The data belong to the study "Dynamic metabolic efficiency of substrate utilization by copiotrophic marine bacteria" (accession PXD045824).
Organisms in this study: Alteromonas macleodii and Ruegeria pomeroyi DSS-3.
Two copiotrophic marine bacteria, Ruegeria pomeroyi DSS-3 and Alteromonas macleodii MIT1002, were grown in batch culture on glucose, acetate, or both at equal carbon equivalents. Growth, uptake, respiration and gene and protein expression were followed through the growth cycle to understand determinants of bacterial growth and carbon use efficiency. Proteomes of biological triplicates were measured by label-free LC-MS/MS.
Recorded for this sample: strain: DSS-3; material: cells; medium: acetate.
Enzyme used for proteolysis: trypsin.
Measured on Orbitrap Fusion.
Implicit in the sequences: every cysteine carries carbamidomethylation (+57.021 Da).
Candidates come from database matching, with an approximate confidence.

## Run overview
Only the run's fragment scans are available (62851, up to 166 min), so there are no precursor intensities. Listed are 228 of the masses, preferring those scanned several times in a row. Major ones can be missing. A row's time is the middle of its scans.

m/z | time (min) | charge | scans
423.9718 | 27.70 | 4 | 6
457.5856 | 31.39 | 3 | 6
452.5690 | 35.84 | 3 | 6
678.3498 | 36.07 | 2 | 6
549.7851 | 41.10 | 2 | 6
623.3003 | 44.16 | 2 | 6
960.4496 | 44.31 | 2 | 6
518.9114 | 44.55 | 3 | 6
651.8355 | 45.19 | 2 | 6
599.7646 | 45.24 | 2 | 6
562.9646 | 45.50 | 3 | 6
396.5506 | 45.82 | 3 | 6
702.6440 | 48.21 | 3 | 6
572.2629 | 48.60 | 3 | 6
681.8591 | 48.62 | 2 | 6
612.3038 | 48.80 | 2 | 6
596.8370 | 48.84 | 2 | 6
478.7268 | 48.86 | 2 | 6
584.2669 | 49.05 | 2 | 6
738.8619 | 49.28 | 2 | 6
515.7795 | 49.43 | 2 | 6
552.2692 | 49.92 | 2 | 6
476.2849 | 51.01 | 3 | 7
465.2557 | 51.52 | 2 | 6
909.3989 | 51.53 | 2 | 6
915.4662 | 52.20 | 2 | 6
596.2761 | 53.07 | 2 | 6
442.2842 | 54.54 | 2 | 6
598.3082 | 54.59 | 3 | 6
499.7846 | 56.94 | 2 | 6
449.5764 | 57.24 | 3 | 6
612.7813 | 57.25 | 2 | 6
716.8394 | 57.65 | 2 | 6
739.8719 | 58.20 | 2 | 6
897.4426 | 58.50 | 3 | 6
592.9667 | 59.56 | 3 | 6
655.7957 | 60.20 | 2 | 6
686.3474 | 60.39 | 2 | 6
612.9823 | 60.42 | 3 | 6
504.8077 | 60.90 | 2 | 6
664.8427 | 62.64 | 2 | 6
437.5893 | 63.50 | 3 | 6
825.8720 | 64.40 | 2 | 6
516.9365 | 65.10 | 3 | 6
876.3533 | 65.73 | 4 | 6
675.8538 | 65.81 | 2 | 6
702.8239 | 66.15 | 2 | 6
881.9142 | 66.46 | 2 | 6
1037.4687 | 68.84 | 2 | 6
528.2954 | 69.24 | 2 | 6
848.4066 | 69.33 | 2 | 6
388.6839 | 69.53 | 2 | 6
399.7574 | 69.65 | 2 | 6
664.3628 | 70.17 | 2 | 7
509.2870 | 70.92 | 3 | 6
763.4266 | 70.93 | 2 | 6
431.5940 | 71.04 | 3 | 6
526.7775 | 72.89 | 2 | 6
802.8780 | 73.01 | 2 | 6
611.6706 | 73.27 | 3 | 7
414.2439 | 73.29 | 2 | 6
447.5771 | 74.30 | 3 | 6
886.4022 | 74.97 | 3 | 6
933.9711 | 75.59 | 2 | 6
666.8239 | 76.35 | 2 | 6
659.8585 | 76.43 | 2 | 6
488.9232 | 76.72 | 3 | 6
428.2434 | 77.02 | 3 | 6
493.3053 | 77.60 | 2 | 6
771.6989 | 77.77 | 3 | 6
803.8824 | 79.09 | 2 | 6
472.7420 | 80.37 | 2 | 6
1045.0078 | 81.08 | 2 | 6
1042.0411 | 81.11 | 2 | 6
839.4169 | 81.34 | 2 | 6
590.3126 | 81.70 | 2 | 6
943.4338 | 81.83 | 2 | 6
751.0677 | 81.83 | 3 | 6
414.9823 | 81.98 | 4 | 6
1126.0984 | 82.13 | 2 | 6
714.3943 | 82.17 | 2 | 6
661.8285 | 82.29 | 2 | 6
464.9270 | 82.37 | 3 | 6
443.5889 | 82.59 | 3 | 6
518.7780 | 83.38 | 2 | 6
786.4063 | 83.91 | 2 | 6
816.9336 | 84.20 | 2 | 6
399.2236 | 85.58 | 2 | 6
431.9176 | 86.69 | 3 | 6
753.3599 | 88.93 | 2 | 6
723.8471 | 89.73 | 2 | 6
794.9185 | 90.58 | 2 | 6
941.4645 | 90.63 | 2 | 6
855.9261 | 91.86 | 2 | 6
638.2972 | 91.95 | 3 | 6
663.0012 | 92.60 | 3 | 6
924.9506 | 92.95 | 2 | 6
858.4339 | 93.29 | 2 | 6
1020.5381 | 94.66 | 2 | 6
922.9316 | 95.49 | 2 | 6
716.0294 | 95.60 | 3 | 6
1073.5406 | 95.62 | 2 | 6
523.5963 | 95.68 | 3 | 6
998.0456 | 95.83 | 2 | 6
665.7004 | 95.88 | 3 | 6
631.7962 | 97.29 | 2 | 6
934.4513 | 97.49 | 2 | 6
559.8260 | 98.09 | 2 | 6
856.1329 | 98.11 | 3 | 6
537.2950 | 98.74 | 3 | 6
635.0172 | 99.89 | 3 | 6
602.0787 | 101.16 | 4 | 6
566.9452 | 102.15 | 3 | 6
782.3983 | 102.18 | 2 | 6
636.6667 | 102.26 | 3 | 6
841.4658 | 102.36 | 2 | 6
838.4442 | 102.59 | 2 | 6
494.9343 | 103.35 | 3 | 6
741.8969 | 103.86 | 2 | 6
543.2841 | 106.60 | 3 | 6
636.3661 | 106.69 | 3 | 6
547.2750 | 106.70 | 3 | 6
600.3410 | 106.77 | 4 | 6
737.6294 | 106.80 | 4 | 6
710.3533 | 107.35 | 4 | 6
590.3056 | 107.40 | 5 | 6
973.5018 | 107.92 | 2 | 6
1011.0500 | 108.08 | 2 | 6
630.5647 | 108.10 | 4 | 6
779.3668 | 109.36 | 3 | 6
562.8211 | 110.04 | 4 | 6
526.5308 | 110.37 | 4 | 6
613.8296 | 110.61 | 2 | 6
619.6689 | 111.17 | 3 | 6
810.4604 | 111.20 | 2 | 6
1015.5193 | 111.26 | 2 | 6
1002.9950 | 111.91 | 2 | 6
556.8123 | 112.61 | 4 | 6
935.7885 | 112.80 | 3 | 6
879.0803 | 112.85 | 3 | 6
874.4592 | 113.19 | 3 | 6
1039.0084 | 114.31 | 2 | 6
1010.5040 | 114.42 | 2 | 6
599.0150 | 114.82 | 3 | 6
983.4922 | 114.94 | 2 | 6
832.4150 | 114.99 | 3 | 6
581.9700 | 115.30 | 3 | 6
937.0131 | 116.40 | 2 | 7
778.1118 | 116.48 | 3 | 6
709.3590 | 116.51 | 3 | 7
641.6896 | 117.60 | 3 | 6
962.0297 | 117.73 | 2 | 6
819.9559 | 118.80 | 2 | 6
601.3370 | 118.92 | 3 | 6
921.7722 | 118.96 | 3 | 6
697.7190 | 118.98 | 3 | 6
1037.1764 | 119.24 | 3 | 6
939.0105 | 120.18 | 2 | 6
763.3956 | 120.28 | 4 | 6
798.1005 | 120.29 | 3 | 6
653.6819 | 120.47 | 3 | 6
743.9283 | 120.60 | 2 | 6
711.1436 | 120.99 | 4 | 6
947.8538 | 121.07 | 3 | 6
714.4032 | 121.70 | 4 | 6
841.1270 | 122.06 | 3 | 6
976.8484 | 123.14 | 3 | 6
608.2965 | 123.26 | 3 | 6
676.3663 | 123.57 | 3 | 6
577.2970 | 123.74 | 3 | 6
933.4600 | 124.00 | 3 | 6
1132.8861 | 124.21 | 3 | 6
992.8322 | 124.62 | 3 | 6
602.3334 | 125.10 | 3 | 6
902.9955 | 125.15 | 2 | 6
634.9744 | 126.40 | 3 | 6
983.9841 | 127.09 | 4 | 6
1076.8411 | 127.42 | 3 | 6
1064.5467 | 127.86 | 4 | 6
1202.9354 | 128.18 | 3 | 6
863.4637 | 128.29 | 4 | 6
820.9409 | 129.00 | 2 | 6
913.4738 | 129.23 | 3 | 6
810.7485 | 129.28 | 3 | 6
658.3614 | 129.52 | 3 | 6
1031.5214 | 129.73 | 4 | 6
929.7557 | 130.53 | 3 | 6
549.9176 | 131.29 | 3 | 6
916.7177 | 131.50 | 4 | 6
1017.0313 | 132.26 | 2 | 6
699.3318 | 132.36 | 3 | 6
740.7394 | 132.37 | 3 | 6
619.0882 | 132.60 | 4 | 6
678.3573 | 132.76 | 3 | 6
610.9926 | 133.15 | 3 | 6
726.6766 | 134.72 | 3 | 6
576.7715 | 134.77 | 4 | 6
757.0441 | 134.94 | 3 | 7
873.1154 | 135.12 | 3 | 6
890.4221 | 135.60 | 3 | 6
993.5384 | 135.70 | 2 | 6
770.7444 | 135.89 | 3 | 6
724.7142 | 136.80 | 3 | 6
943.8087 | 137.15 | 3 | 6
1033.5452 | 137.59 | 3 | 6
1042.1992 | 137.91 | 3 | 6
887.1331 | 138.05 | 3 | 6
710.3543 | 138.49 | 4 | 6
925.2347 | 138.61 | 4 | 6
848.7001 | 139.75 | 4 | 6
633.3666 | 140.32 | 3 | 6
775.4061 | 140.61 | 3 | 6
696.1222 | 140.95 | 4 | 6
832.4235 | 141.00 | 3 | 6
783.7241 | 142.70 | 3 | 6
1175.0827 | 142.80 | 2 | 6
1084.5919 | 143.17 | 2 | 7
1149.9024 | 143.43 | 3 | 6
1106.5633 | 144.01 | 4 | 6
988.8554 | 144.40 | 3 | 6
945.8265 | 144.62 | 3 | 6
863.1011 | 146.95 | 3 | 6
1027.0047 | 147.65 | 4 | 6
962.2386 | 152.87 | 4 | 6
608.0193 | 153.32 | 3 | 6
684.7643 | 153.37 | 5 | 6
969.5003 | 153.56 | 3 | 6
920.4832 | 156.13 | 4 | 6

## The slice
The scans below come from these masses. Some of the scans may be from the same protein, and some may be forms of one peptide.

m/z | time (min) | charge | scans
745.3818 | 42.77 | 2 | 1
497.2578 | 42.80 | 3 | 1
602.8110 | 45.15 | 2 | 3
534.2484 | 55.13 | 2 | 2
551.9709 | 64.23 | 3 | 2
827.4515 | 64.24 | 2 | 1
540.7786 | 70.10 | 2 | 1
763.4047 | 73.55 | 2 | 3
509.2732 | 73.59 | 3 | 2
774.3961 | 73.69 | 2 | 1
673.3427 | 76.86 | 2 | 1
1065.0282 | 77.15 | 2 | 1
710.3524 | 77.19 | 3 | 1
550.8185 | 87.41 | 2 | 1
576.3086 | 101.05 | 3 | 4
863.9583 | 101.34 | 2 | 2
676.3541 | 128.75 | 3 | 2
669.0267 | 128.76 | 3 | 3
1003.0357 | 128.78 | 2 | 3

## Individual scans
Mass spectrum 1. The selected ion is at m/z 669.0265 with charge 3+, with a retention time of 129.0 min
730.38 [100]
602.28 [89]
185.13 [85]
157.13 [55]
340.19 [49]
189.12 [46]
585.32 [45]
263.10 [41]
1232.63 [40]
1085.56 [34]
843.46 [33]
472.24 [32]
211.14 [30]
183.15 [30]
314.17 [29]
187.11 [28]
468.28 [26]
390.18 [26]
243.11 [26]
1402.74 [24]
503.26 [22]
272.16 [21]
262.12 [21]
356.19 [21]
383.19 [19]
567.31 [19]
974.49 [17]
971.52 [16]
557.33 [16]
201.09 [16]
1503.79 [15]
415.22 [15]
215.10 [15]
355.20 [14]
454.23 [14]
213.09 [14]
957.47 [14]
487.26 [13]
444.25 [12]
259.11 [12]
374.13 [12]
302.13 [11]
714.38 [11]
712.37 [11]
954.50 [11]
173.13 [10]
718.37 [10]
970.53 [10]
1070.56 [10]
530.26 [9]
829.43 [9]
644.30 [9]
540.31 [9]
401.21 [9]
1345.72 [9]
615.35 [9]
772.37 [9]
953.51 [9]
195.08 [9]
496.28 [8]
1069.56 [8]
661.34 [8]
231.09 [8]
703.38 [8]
Assigned peaks: 189.12 (y2); 185.13 (b2); 314.17 (b3); 415.22 (b4); 472.24 (b5); 585.32 (b6); 974.49 (b9); 1402.74 (y12-H2O); 454.23 (b5-H2O); 567.31 (b6-H2O); 714.38 (b7-H2O); 957.47 (b9-NH3); 1069.56 (b10-H2O); 1070.56 (b10-NH3); 157.13 (a2); 444.25 (a5); 557.33 (a6); 272.16 (internal TGL); 302.13 (internal AET); 340.19 (internal PLE); 356.19 (internal NQI); 390.18 (internal FNQ); 401.21 (internal ETGL); 468.28 (internal KPLE); 487.26 (internal PLEF); 503.26 (internal LFNQ); 602.28 (internal PLEFD)
Best match: LAETGLFNQIKPLEFDVA [0.90]
From: D-3-phosphoglycerate dehydrogenase (serA, Q5LN57)

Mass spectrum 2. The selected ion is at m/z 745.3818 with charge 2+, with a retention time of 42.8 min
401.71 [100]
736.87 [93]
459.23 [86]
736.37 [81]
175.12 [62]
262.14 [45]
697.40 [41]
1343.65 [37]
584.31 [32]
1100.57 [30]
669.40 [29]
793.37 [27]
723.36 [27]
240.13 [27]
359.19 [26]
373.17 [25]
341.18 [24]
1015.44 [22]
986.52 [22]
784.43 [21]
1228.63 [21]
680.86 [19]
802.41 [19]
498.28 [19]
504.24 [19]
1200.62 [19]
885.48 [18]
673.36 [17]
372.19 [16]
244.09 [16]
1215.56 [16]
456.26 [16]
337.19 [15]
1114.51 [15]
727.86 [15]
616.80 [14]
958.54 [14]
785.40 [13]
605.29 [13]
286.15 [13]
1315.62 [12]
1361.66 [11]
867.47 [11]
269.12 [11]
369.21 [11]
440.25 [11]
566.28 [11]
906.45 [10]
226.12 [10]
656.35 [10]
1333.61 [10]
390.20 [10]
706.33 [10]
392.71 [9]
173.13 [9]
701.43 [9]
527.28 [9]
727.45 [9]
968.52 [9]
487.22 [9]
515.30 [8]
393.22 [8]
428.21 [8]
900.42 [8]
Assigned peaks: 262.14 (y2); 390.20 (y3); 504.24 (y4); 605.29 (y5); 706.33 (y6); 793.37 (y7); 906.45 (y8); 680.86 (y12^2); 286.15 (b2); 456.26 (b4); 584.31 (b5); 697.40 (b6); 784.43 (b7); 885.48 (b8); 986.52 (b9); 1100.57 (b10); 1228.63 (b11); 1343.65 (b12); 372.19 (y3-H2O); 373.17 (y3-NH3); 487.22 (y4-NH3); 269.12 (b2-NH3); 867.47 (b8-H2O); 968.52 (b9-H2O); 669.40 (a6); 1200.62 (a11); 736.87 (precursor-NH3^2); 244.09 (internal QD)
Best match: ERGIQISTTNQDK [0.99]
From: D-3-phosphoglycerate dehydrogenase (serA, Q5LN57)

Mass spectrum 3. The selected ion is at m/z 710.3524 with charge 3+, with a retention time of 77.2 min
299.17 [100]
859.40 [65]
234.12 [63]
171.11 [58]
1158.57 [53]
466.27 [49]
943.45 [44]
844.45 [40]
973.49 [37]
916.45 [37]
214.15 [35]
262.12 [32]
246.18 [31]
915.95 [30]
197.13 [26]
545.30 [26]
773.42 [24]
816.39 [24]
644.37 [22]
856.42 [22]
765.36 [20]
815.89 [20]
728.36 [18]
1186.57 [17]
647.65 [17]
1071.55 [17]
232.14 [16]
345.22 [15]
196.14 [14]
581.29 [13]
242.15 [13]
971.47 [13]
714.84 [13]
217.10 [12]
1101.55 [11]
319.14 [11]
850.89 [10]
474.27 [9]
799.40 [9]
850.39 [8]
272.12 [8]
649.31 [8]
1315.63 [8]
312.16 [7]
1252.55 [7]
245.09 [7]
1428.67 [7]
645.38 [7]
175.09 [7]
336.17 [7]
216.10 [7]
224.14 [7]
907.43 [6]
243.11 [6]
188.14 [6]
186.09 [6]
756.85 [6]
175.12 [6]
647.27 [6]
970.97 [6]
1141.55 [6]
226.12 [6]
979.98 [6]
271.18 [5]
Assigned peaks: 246.18 (y2); 466.27 (y4); 581.29 (y5); 728.36 (y6); 799.40 (y7); 856.42 (y8); 943.45 (y9); 1071.55 (y10); 1186.57 (y11); 1428.67 (y13); 714.84 (y13^2); 765.36 (y14^2); 815.89 (y15^2); 859.40 (y16^2); 915.95 (y17^2); 979.98 (y18^2); 171.11 (b2); 299.17 (b3); 649.31 (y12-NH3^2); 756.85 (y14-NH3^2); 850.39 (y16-H2O^2); 850.89 (y16-NH3^2); 907.43 (y17-NH3^2); 970.97 (y18-H2O^2); 971.47 (y18-NH3^2); 271.18 (a3); 214.15 (internal IQ-CO); 216.10 (internal TN); 242.15 (internal IQ); 243.11 (internal NQ); 816.39 (y15^2+i); 916.45 (y17^2+i)
Best match: GIQISTTNQDKSGAFDGYVK [0.99]
From: D-3-phosphoglycerate dehydrogenase (serA, Q5LN57)
Looks chimeric with: NFGQEAEVAEIGR/2 at m/z 710.35, with 175.12 (y1); 232.14 (y2); 262.12 (b2); 319.14 (b3); 345.22 (y3); 474.27 (y4); 545.30 (y5); 644.37 (y6); 773.42 (y7); 844.45 (y8); 973.49 (y9); 1101.55 (y10); 1158.57 (y11)

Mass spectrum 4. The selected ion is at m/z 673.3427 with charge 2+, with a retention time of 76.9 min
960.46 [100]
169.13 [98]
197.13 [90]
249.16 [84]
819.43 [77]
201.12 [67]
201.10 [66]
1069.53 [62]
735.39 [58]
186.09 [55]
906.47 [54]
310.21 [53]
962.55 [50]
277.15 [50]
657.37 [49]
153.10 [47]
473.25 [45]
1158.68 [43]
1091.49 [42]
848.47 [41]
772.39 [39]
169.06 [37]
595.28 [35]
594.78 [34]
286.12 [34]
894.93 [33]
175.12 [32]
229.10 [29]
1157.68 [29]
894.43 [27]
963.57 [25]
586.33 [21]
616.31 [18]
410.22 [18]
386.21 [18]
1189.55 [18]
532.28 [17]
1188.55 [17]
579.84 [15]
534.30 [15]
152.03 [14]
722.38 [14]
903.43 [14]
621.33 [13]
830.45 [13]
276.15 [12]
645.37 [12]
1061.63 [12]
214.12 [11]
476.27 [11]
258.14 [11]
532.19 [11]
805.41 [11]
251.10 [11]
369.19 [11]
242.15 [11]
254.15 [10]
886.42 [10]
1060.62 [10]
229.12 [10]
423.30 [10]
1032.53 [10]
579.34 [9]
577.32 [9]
Assigned peaks: 175.12 (y1); 534.30 (y4); 621.33 (y5); 722.38 (y6); 819.43 (y7); 410.22 (y7^2); 906.47 (y8); 1069.53 (y9); 277.15 (b2); 249.16 (a2)
Best match: LYYSPTSPYVR [0.99]
From: Glutathione S-transferase family protein (SPO0270, Q5LX57)
Looks chimeric with: GVPMGMDAISPNR/2 at m/z 672.82, with 254.15 (b3); 386.21 (y3); 473.25 (y4); 586.33 (y5); 657.37 (y6); 772.39 (y7); 903.43 (y8); 960.46 (y9); 1091.49 (y10); 1188.55 (y11)

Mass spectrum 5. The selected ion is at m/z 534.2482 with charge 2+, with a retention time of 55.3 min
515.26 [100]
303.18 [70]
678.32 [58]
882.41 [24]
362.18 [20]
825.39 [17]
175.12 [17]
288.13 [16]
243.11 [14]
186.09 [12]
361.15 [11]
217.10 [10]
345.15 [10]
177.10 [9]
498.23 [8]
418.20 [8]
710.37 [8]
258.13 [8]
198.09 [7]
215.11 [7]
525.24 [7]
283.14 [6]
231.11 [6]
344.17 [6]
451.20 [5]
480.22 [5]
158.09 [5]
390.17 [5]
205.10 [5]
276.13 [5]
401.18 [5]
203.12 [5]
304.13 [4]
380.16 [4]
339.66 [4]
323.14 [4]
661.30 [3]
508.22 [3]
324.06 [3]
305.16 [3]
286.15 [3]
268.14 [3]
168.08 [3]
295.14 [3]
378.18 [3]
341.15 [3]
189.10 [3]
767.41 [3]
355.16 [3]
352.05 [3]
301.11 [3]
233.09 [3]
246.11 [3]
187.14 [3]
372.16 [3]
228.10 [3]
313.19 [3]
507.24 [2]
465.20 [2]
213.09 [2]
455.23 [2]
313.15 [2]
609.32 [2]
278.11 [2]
Assigned peaks: 175.12 (y1); 303.18 (y3); 418.20 (y4); 515.26 (y5); 258.13 (y5^2); 678.32 (y6); 339.66 (y6^2); 825.39 (y7); 882.41 (y8); 186.09 (b3); 243.11 (b4); 286.15 (y3-NH3); 401.18 (y4-NH3); 498.23 (y5-NH3); 661.30 (y6-NH3); 168.08 (b3-H2O); 372.16 (b5-H2O); 158.09 (a3); 215.11 (a4); 525.24 (precursor-H2O^2); 177.10 (internal GF-CO); 205.10 (internal GF); 213.09 (internal PD); 276.13 (internal AGF); 341.15 (internal PDGA)
Best match: GGAGFYPDGAR [0.99]
From: Glutathione S-transferase family protein (SPO0270, Q5LX57)

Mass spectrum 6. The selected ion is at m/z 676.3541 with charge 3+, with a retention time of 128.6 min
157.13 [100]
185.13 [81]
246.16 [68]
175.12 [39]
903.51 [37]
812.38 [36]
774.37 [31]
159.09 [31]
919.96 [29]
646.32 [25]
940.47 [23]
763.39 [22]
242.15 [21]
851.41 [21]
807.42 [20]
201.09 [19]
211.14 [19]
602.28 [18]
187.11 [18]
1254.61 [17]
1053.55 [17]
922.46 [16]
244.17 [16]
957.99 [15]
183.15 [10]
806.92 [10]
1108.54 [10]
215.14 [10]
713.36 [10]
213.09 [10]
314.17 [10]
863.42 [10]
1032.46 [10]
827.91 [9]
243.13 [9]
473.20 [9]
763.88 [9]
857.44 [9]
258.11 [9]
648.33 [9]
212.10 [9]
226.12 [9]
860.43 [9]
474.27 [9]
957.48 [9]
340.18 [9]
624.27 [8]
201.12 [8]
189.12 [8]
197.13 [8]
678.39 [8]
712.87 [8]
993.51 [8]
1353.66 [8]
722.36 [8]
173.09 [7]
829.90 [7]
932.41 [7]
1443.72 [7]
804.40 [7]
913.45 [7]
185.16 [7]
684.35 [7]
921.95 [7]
Against scan 1, the neutral mass is about 21.98 Da heavier. The peaks in common include that scan's b2, b3 and y2.
Assigned peaks: 189.12 (y2); 473.20 (y4); 812.38 (y7); 940.47 (y8); 1053.55 (y9); 648.33 (y11^2); 806.92 (y14^2); 857.44 (y15^2); 921.95 (y16^2); 957.48 (y17^2); 185.13 (b2); 314.17 (b3); 919.96 (b16^2); 922.46 (y8-H2O); 712.87 (y12-H2O^2); 713.36 (y12-NH3^2); 913.45 (y16-NH3^2); 157.13 (a2); 340.18 (internal PLE)
Best match: LAETGLFNQIKPLEFDVA and a sodium ion in place of a proton (+21.982 Da), position not fixed by the fragments [0.90]
From: D-3-phosphoglycerate dehydrogenase (serA, Q5LN57)

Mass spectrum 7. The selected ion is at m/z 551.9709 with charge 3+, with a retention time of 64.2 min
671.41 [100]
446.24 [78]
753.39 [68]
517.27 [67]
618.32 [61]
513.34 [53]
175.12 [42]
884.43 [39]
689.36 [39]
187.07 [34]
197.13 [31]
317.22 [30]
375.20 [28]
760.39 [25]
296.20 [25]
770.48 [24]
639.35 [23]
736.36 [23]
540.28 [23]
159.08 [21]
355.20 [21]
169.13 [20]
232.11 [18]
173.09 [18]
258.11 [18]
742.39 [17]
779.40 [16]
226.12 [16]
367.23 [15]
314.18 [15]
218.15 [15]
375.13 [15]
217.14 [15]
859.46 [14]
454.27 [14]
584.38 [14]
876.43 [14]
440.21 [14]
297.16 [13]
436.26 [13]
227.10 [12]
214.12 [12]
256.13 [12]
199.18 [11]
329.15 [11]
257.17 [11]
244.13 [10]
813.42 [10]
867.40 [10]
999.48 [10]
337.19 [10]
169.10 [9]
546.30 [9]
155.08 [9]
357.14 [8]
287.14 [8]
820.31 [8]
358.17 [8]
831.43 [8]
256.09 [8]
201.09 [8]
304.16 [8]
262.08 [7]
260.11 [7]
Assigned peaks: 218.15 (y2); 317.22 (y3); 513.34 (y5); 257.17 (y5^2); 584.38 (y6); 671.41 (y7); 770.48 (y8); 314.18 (b3); 540.28 (b5); 639.35 (b6); 753.39 (b7); 884.43 (b8); 297.16 (b3-NH3); 736.36 (b7-NH3); 867.40 (b8-NH3); 546.30 (precursor-NH3^3); 256.13 (internal SAP); 296.20 (internal PVV); 355.20 (internal VSAP); 367.23 (internal APVV); 440.21 (internal NPEV)
Best match: KANPEVNMVSAPVVAK [0.99]
From: D-3-phosphoglycerate dehydrogenase (serA, Q5LN57)
Looks chimeric with: ADSTCVDAAAATAAAER/3 at m/z 550.92, with 175.12 (y1); 187.07 (b2); 304.16 (y2); 375.20 (y3); 446.24 (y4); 517.27 (y5); 618.32 (y6); 689.36 (y7); 760.39 (y8); 820.31 (b8); 831.43 (y9)

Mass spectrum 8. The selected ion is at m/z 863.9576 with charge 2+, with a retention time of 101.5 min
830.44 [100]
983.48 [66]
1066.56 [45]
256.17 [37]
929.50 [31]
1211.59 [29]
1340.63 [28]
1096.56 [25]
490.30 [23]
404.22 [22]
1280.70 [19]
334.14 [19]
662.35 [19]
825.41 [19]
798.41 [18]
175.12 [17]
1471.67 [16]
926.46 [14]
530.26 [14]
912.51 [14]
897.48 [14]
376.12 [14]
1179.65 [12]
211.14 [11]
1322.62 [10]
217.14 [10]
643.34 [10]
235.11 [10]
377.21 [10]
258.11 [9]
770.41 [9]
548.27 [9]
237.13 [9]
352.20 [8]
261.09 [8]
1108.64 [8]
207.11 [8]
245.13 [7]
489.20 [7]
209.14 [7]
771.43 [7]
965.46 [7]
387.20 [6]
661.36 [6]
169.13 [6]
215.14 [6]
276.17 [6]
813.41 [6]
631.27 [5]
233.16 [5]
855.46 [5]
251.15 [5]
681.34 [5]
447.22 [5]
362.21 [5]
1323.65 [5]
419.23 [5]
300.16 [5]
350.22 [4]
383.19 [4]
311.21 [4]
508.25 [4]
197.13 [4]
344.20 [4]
Assigned peaks: 175.12 (y1); 276.17 (y2); 404.22 (y3); 830.44 (y7); 929.50 (y8); 1066.56 (y9); 1179.65 (y10); 1280.70 (y11); 334.14 (b3); 447.22 (b4); 548.27 (b5); 661.36 (b6); 798.41 (b7); 897.48 (b8); 662.35 (b12^2); 387.20 (y3-NH3); 813.41 (y7-NH3); 530.26 (b5-H2O); 643.34 (b6-H2O); 419.23 (a4); 770.41 (a7); 169.13 (internal VP-CO); 197.13 (internal VP); 209.14 (internal HV-CO); 211.14 (internal PL); 215.14 (internal IT); 237.13 (internal HV); 251.15 (internal LH); 344.20 (internal FIT-H2O); 350.22 (internal LHV); 352.20 (internal TLH); 362.21 (internal FIT)
Best match: ADFITLHVPLTDQTR [0.99]
From: D-3-phosphoglycerate dehydrogenase (serA, Q5LN57)
Looks chimeric with: AALMEDLGTYGDITTR/2 at m/z 863.92, with 256.17 (b3); 377.21 (y3); 490.30 (y4); 825.41 (y7); 926.46 (y8); 983.48 (y9); 1096.56 (y10); 1211.59 (y11); 1340.63 (y12); 1471.67 (y13)

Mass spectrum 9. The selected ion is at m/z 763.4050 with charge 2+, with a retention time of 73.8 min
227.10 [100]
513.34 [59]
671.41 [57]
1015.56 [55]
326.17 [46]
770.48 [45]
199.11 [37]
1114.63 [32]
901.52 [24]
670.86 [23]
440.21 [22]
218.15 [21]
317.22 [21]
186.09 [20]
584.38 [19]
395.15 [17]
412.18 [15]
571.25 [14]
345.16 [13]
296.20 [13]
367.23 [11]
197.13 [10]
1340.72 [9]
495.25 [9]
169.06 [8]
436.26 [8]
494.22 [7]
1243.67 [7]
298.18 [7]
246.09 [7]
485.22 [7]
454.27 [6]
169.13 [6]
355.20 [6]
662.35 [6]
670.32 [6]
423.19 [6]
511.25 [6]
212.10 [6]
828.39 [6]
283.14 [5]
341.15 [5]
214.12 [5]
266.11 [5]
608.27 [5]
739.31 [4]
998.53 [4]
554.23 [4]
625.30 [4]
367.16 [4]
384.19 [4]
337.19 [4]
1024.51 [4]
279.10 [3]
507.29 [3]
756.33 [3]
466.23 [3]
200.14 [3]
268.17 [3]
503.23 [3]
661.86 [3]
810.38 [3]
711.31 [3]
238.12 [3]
Relative to scan 7, this peptide measures about 128.10 Da lighter. Shared peaks include scan 7's y2, y3, y5, y6, y7 and y8. Moved by the same mass: scan 7's b3 to 186.09 (b2 here), b5 to 412.18 (b4 here), b6 to 511.25 (b5 here), b7 to 625.30 (b6 here), b8 to 756.33 (b7 here).
Assigned peaks: 218.15 (y2); 317.22 (y3); 513.34 (y5); 584.38 (y6); 671.41 (y7); 770.48 (y8); 901.52 (y9); 1015.56 (y10); 1114.63 (y11); 1243.67 (y12); 1340.72 (y13); 670.86 (y13^2); 186.09 (b2); 283.14 (b3); 412.18 (b4); 511.25 (b5); 625.30 (b6); 756.33 (b7); 200.14 (y2-H2O); 998.53 (y10-NH3); 661.86 (y13-H2O^2); 662.35 (y13-NH3^2); 169.06 (b2-NH3); 266.11 (b3-NH3); 395.15 (b4-NH3); 494.22 (b5-NH3); 608.27 (b6-NH3); 739.31 (b7-NH3); 384.19 (a4); 169.13 (internal PV-CO); 197.13 (internal PV); 199.11 (internal PE-CO); 212.10 (internal NP); 214.12 (internal VN); 227.10 (internal PE); 246.09 (internal NM); 268.17 (internal APV); 296.20 (internal PVV); 326.17 (internal PEV); 341.15 (internal NPE); 345.16 (internal VNM); 355.20 (internal VSAP); 367.23 (internal APVV); 440.21 (internal NPEV); 571.25 (internal PEVNM); 670.32 (internal PEVNMV)
Best match: ANPEVNMVSAPVVAK [0.99]
From: D-3-phosphoglycerate dehydrogenase (serA, Q5LN57)

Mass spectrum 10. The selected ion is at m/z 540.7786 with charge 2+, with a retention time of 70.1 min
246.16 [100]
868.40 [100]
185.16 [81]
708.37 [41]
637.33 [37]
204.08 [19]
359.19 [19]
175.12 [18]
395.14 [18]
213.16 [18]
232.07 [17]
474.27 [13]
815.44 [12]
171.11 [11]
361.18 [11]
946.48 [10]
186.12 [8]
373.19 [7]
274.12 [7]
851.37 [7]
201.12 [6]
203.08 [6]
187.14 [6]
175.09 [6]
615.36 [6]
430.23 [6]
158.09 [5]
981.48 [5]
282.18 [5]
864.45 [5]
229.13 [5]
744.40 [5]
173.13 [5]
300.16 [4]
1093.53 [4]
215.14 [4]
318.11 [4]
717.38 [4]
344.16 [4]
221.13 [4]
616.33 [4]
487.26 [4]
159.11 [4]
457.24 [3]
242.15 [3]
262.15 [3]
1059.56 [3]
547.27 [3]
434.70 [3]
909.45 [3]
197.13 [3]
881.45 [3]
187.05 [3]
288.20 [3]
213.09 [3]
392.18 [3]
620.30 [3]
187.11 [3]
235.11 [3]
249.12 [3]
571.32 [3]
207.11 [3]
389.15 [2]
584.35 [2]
Assigned peaks: 175.12 (y1); 246.16 (y2); 361.18 (y3); 474.27 (y4); 637.33 (y5); 708.37 (y6); 868.40 (y7); 434.70 (y7^2); 981.48 (y8); 213.16 (b2); 373.19 (b3); 158.09 (y1-NH3); 229.13 (y2-NH3); 344.16 (y3-NH3); 457.24 (y4-NH3); 620.30 (y5-NH3); 851.37 (y7-NH3); 185.16 (a2); 204.08 (internal CA-CO); 207.11 (internal AY-CO); 232.07 (internal CA); 235.11 (internal AY); 274.12 (internal IC); 300.16 (internal LDA); 392.18 (internal YLD); 395.14 (internal CAY)
Best match: VICAYLDAR [0.99]
From: Glutathione S-transferase family protein (SPO0270, Q5LX57)
Looks chimeric with: LTFTSVAPDK/2 at m/z 539.79, with 215.14 (b2); 359.19 (y3); 430.23 (y4); 616.33 (y6); 717.38 (y7); 864.45 (y8)

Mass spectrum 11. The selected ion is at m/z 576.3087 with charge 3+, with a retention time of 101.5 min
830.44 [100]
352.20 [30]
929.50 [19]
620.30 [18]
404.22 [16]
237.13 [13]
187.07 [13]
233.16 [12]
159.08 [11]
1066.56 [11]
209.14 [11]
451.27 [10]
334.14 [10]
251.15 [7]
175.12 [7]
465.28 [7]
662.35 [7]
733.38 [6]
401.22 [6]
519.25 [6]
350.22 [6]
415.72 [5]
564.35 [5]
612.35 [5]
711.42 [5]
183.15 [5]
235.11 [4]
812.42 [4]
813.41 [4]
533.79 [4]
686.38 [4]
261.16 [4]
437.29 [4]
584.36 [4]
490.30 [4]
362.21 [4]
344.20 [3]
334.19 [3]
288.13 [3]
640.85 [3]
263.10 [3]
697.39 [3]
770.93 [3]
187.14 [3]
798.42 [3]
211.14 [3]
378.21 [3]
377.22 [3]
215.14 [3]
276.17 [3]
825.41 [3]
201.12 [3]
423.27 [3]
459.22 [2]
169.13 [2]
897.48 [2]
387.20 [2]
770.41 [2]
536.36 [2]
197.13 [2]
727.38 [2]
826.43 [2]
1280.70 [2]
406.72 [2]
Same neutral mass as scan 8, at another charge and at about the same time. The peaks in common include scan 8's b12^2, y1, y2, y3, y7, y8, y9 and y11.
Assigned peaks: 175.12 (y1); 276.17 (y2); 404.22 (y3); 519.25 (y4); 620.30 (y5); 733.38 (y6); 830.44 (y7); 415.72 (y7^2); 929.50 (y8); 1066.56 (y9); 533.79 (y9^2); 1280.70 (y11); 640.85 (y11^2); 697.39 (y12^2); 770.93 (y13^2); 187.07 (b2); 334.14 (b3); 798.42 (b7); 897.48 (b8); 662.35 (b12^2); 387.20 (y3-NH3); 812.42 (y7-H2O); 813.41 (y7-NH3); 406.72 (y7-H2O^2); 159.08 (a2); 169.13 (internal VP-CO); 183.15 (internal PL-CO); 187.14 (internal IT-CO); 197.13 (internal VP); 209.14 (internal HV-CO); 211.14 (internal PL); 215.14 (internal IT); 233.16 (internal FI-CO); 235.11 (internal DF-CO); 237.13 (internal HV); 251.15 (internal LH); 261.16 (internal FI); 263.10 (internal DF); 334.19 (internal HVP); 344.20 (internal FIT-H2O); 350.22 (internal LHV); 352.20 (internal TLH); 362.21 (internal FIT); 451.27 (internal TLHV); 465.28 (internal ITLH)
Best match: ADFITLHVPLTDQTR [0.99]
From: D-3-phosphoglycerate dehydrogenase (serA, Q5LN57)

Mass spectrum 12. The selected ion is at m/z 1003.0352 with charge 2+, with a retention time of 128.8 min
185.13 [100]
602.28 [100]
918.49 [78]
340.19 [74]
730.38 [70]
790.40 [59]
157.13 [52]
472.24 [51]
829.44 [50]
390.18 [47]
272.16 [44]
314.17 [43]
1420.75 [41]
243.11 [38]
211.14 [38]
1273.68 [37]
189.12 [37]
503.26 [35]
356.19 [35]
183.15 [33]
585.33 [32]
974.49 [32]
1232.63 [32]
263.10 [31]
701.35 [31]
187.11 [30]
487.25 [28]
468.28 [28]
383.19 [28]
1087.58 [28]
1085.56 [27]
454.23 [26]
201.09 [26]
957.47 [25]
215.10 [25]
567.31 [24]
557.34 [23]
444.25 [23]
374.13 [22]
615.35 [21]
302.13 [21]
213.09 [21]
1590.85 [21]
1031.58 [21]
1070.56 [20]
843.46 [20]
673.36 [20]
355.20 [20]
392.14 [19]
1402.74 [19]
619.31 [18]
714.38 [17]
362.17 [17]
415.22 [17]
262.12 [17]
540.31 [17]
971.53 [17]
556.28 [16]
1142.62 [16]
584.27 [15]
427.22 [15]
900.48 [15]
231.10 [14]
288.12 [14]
The same neutral mass as scan 1, in a different charge state and at about the same time. The peaks in common include that scan's b2, b3, b4, b5, b6, b9 and y2.
Assigned peaks: 189.12 (y2); 790.40 (y7); 918.49 (y8); 1031.58 (y9); 1273.68 (y11); 1420.75 (y12); 1590.85 (y14); 185.13 (b2); 314.17 (b3); 415.22 (b4); 472.24 (b5); 585.33 (b6); 974.49 (b9); 1087.58 (b10); 900.48 (y8-H2O); 1142.62 (y10-NH3); 1402.74 (y12-H2O); 454.23 (b5-H2O); 567.31 (b6-H2O); 714.38 (b7-H2O); 957.47 (b9-NH3); 157.13 (a2); 444.25 (a5); 183.15 (internal PL-CO); 187.11 (internal DV-CO); 201.09 (internal AE); 211.14 (internal PL); 213.09 (internal ET-H2O); 215.10 (internal DV); 231.10 (internal ET); 243.11 (internal NQ); 262.12 (internal FN); 263.10 (internal FD); 272.16 (internal TGL); 288.12 (internal ETG); 302.13 (internal AET); 340.19 (internal PLE); 356.19 (internal NQI); 362.17 (internal FDV); 374.13 (internal EFD-H2O); 390.18 (internal FNQ); 392.14 (internal EFD); 468.28 (internal KPLE); 487.25 (internal PLEF); 503.26 (internal LFNQ); 602.28 (internal PLEFD); 701.35 (internal PLEFDV)
Best match: LAETGLFNQIKPLEFDVA [0.99]
From: D-3-phosphoglycerate dehydrogenase (serA, Q5LN57)

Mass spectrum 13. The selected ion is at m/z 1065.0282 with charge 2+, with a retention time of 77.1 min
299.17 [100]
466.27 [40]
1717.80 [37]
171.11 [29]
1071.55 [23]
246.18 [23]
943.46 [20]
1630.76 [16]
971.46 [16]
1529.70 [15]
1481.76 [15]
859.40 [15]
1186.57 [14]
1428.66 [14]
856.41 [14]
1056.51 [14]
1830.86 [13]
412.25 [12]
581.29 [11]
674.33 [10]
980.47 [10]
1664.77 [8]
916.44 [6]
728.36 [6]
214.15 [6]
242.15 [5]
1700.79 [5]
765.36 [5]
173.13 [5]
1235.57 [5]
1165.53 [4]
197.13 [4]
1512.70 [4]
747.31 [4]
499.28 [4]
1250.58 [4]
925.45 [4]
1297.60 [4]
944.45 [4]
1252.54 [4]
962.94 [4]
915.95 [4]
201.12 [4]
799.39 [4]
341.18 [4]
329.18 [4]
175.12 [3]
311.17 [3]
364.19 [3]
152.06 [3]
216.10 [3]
Same neutral mass as scan 3, at another charge and at about the same time. Recurring here: that scan's y8, y9, y10, y11, y13, y14^2, y16^2 and y17^2.
Assigned peaks: 246.18 (y2); 466.27 (y4); 581.29 (y5); 728.36 (y6); 799.39 (y7); 856.41 (y8); 943.46 (y9); 1071.55 (y10); 1186.57 (y11); 1428.66 (y13); 1529.70 (y14); 765.36 (y14^2); 1630.76 (y15); 1717.80 (y16); 859.40 (y16^2); 1830.86 (y17); 915.95 (y17^2); 171.11 (b2); 299.17 (b3); 412.25 (b4); 499.28 (b5); 925.45 (y9-H2O); 1297.60 (y12-NH3); 1512.70 (y14-NH3); 1700.79 (y16-NH3); 971.46 (y18-NH3^2); 1056.51 (precursor-NH3^2); 173.13 (internal IS-CO); 201.12 (internal IS); 214.15 (internal IQ-CO); 216.10 (internal TN); 242.15 (internal IQ); 311.17 (internal QIS-H2O); 329.18 (internal QIS); 916.44 (y17^2+i)
Best match: GIQISTTNQDKSGAFDGYVK [0.99]
From: D-3-phosphoglycerate dehydrogenase (serA, Q5LN57)

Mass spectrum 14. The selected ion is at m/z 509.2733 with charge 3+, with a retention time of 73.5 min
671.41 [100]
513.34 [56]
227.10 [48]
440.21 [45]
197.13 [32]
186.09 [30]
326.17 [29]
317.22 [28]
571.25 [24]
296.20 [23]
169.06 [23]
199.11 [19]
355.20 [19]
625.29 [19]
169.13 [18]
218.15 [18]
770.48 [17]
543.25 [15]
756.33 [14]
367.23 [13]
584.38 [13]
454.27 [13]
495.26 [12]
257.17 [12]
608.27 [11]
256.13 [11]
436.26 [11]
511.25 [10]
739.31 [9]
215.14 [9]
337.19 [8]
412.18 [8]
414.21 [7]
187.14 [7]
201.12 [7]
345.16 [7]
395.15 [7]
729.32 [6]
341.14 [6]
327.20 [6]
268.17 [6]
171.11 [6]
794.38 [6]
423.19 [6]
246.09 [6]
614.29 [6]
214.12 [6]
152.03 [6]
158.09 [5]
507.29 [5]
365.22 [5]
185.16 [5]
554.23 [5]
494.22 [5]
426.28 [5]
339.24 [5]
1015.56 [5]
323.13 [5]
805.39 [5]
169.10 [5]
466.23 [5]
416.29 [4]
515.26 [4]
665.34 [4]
The same neutral mass as scan 9, at another charge and at about the same time. The peaks in common include scan 9's b7, y2, y3, y5, y6, y7, y8 and y10.
Assigned peaks: 218.15 (y2); 317.22 (y3); 416.29 (y4); 513.34 (y5); 257.17 (y5^2); 584.38 (y6); 671.41 (y7); 770.48 (y8); 1015.56 (y10); 186.09 (b2); 412.18 (b4); 511.25 (b5); 625.29 (b6); 756.33 (b7); 201.12 (y2-NH3); 327.20 (y7-H2O^2); 169.06 (b2-NH3); 395.15 (b4-NH3); 494.22 (b5-NH3); 608.27 (b6-NH3); 739.31 (b7-NH3); 158.09 (a2); 169.10 (internal AP); 169.13 (internal PV-CO); 171.11 (internal VA); 197.13 (internal PV); 199.11 (internal PE-CO); 214.12 (internal VN); 227.10 (internal PE); 246.09 (internal NM); 256.13 (internal SAP); 268.17 (internal APV); 296.20 (internal PVV); 323.13 (internal NPE-H2O); 326.17 (internal PEV); 341.14 (internal NPE); 345.16 (internal VNM); 355.20 (internal VSAP); 367.23 (internal APVV); 440.21 (internal NPEV); 571.25 (internal PEVNM)
Best match: ANPEVNMVSAPVVAK [0.99]
From: D-3-phosphoglycerate dehydrogenase (serA, Q5LN57)

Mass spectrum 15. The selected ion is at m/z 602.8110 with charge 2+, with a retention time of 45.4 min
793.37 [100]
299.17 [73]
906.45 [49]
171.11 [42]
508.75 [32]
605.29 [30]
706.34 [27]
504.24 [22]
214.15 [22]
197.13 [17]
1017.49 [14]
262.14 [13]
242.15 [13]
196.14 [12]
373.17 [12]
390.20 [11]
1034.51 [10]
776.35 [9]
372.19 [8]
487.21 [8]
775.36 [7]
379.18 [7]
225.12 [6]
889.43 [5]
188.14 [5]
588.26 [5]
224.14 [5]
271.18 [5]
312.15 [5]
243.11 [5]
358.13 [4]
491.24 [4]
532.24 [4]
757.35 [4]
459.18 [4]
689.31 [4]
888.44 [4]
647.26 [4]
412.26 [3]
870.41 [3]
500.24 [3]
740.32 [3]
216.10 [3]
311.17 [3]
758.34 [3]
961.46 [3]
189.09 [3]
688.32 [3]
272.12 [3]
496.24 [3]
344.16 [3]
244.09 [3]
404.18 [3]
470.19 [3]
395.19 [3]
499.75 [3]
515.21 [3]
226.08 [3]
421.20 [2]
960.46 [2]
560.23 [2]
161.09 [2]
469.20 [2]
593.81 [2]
Relative to scan 2, the neutral mass is about 285.14 Da lighter. Recurring here: scan 2's y2, y3, y4, y5, y6, y7 and y8. Shifted by that mass: scan 2's b4 to 171.11 (b2 here), b5 to 299.17 (b3 here), b6 to 412.26 (b4 here).
Assigned peaks: 262.14 (y2); 390.20 (y3); 504.24 (y4); 605.29 (y5); 706.34 (y6); 793.37 (y7); 906.45 (y8); 1034.51 (y9); 171.11 (b2); 299.17 (b3); 412.26 (b4); 372.19 (y3-H2O); 373.17 (y3-NH3); 487.21 (y4-NH3); 588.26 (y5-NH3); 688.32 (y6-H2O); 689.31 (y6-NH3); 775.36 (y7-H2O); 776.35 (y7-NH3); 888.44 (y8-H2O); 889.43 (y8-NH3); 1017.49 (y9-NH3); 508.75 (y9-H2O^2); 271.18 (a3); 593.81 (precursor-H2O^2); 161.09 (internal ST-CO); 189.09 (internal ST); 214.15 (internal IQ-CO); 216.10 (internal TN); 242.15 (internal IQ); 243.11 (internal NQ); 244.09 (internal QD); 344.16 (internal TNQ); 358.13 (internal NQD); 404.18 (internal STTN); 459.18 (internal TNQD)
Best match: GIQISTTNQDK [0.99]
From: D-3-phosphoglycerate dehydrogenase (serA, Q5LN57)

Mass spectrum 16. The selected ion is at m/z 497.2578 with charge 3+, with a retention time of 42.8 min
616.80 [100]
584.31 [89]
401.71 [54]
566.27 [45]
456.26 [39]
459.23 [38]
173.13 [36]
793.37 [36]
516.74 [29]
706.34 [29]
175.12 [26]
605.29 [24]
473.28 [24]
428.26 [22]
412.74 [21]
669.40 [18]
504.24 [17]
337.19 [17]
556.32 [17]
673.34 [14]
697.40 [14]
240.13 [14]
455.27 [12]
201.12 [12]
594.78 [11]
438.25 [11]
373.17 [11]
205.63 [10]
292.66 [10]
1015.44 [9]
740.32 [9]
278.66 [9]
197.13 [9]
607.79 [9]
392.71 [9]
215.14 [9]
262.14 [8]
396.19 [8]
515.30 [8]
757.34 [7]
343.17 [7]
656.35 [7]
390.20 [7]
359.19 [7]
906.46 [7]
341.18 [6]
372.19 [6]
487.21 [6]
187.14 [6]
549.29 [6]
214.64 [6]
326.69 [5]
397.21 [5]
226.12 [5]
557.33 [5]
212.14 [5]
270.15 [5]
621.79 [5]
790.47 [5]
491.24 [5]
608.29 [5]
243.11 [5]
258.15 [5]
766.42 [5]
The same neutral mass as scan 2, at another charge and at about the same time. Shared peaks include that scan's b6, y2, y3, y4, y5, y6, y7 and y8.
Assigned peaks: 262.14 (y2); 390.20 (y3); 504.24 (y4); 605.29 (y5); 706.34 (y6); 793.37 (y7); 906.46 (y8); 343.17 (b3); 456.26 (b4); 584.31 (b5); 292.66 (b5^2); 697.40 (b6); 372.19 (y3-H2O); 373.17 (y3-NH3); 487.21 (y4-NH3); 438.25 (b4-H2O); 766.42 (b7-H2O); 258.15 (a2); 428.26 (a4); 556.32 (a5); 669.40 (a6); 455.27 (internal RGIQ)
Best match: ERGIQISTTNQDK [0.99]
From: D-3-phosphoglycerate dehydrogenase (serA, Q5LN57)

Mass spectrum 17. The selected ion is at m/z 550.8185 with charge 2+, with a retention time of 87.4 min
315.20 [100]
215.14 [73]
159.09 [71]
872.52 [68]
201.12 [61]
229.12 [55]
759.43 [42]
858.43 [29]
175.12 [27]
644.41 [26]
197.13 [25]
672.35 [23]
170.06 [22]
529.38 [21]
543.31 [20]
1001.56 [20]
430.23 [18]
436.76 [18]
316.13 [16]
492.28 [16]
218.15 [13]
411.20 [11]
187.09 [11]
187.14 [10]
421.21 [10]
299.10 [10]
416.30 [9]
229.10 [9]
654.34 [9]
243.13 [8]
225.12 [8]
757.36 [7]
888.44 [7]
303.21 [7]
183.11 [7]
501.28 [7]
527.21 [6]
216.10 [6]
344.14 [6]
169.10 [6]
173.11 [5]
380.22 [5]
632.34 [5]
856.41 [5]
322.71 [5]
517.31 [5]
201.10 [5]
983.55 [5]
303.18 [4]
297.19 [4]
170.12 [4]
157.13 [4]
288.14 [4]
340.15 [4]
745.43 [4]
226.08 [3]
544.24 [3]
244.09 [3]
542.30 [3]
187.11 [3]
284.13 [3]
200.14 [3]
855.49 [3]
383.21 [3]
Assigned peaks: 175.12 (y1); 303.21 (y2); 416.30 (y3); 529.38 (y4); 644.41 (y5); 322.71 (y5^2); 759.43 (y6); 380.22 (y6^2); 872.52 (y7); 436.76 (y7^2); 1001.56 (y8); 501.28 (y8^2); 229.12 (b2); 855.49 (y7-NH3); 983.55 (y8-H2O); 492.28 (y8-H2O^2); 201.12 (a2); 344.14 (internal LDD)
Best match: VELDDLLKR [0.99]
From: D-3-phosphoglycerate dehydrogenase (serA, Q5LN57)
Looks chimeric with: EIWEIDPAK/2 at m/z 550.78, with 218.15 (y2); 243.13 (b2); 315.20 (y3); 430.23 (y4); 543.31 (y5); 672.35 (y6); 858.43 (y7)

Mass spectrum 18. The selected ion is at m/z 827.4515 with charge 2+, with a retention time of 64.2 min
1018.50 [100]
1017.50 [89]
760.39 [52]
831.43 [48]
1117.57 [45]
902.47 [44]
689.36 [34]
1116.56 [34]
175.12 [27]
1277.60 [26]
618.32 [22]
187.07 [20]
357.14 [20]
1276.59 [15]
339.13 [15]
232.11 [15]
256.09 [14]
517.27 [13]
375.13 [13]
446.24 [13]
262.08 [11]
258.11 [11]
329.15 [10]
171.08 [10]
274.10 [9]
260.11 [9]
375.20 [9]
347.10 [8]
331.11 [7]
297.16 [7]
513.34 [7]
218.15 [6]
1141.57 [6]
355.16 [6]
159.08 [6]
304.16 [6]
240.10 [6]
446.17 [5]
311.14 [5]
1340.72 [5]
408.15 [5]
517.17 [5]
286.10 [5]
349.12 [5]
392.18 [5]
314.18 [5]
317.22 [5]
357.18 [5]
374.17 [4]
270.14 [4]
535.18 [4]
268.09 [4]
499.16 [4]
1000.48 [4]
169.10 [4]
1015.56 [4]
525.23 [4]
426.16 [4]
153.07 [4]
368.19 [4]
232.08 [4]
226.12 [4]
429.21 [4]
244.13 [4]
The same neutral mass as scan 7, at another charge and at about the same time. Recurring here: scan 7's b3, y2, y3 and y5.
Assigned peaks: 218.15 (y2); 317.22 (y3); 513.34 (y5); 1015.56 (y10); 1340.72 (y13); 314.18 (b3); 1141.57 (b11); 297.16 (b3-NH3)
Best match: KANPEVNMVSAPVVAK [0.90]
From: D-3-phosphoglycerate dehydrogenase (serA, Q5LN57)
Looks chimeric with: ADSTCVDAAAATAAAER/2 at m/z 825.87, with 175.12 (y1); 187.07 (b2); 274.10 (b3); 304.16 (y2); 375.20 (y3); 446.24 (y4); 517.27 (y5); 535.18 (b5); 618.32 (y6); 689.36 (y7); 760.39 (y8); 831.43 (y9); 902.47 (y10); 1017.50 (y11); 1116.56 (y12); 1276.59 (y13)

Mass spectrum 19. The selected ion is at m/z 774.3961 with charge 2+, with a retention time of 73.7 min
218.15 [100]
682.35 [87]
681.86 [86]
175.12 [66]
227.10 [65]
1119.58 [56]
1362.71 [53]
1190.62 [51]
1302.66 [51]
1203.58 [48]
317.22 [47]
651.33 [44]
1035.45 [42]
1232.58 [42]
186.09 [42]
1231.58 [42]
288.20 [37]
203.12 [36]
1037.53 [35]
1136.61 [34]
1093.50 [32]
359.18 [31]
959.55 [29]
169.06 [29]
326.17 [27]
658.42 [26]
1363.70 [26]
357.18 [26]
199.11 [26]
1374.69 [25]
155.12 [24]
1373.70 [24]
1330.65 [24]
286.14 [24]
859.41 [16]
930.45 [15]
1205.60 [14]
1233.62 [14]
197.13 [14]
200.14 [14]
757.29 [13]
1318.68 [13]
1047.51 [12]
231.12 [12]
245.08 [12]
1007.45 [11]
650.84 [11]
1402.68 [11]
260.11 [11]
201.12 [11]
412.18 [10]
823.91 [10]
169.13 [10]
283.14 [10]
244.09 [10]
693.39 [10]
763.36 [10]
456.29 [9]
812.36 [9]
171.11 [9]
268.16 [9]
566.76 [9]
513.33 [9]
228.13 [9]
Assigned peaks: no ion series assigned
Best match: none found

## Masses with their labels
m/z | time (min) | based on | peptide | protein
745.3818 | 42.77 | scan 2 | ERGIQISTTNQDK | serA
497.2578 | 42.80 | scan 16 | ERGIQISTTNQDK | serA
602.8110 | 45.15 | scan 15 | GIQISTTNQDK | serA
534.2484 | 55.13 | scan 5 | GGAGFYPDGAR | Glutathione S-transferase family protein (Q5LX57)
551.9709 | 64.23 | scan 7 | KANPEVNMVSAPVVAK | serA
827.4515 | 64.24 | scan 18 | KANPEVNMVSAPVVAK | serA
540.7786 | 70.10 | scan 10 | VICAYLDAR | Glutathione S-transferase family protein (Q5LX57)
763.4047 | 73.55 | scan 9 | ANPEVNMVSAPVVAK | serA
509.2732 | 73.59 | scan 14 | ANPEVNMVSAPVVAK | serA
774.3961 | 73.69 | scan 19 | no label | -
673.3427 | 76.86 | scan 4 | LYYSPTSPYVR | Glutathione S-transferase family protein (Q5LX57)
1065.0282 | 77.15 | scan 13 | GIQISTTNQDKSGAFDGYVK | serA
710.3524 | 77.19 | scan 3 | GIQISTTNQDKSGAFDGYVK | serA
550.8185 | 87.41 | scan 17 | VELDDLLKR | serA
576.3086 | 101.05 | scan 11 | ADFITLHVPLTDQTR | serA
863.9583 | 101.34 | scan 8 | ADFITLHVPLTDQTR | serA
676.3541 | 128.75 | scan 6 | LAETGLFNQIKPLEFDVA + a sodium ion in place of a proton (+21.982 Da) (site open) | serA
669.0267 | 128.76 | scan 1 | LAETGLFNQIKPLEFDVA | serA
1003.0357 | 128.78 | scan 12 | LAETGLFNQIKPLEFDVA | serA

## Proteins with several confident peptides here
- Scans 1, 2, 3, 6, 7, 8, 9, 11, 12, 13, 14, 15, 16, 17 and 18: 8 peptides of D-3-phosphoglycerate dehydrogenase (serA, Q5LN57). These scans cover residues 189-212, 379-416 and 514-531 of its 531 residues.
- Scans 4, 5 and 10: 3 peptides of Glutathione S-transferase family protein (SPO0270, Q5LX57). These scans cover residues 3-13 and 69-88 of its 203 residues.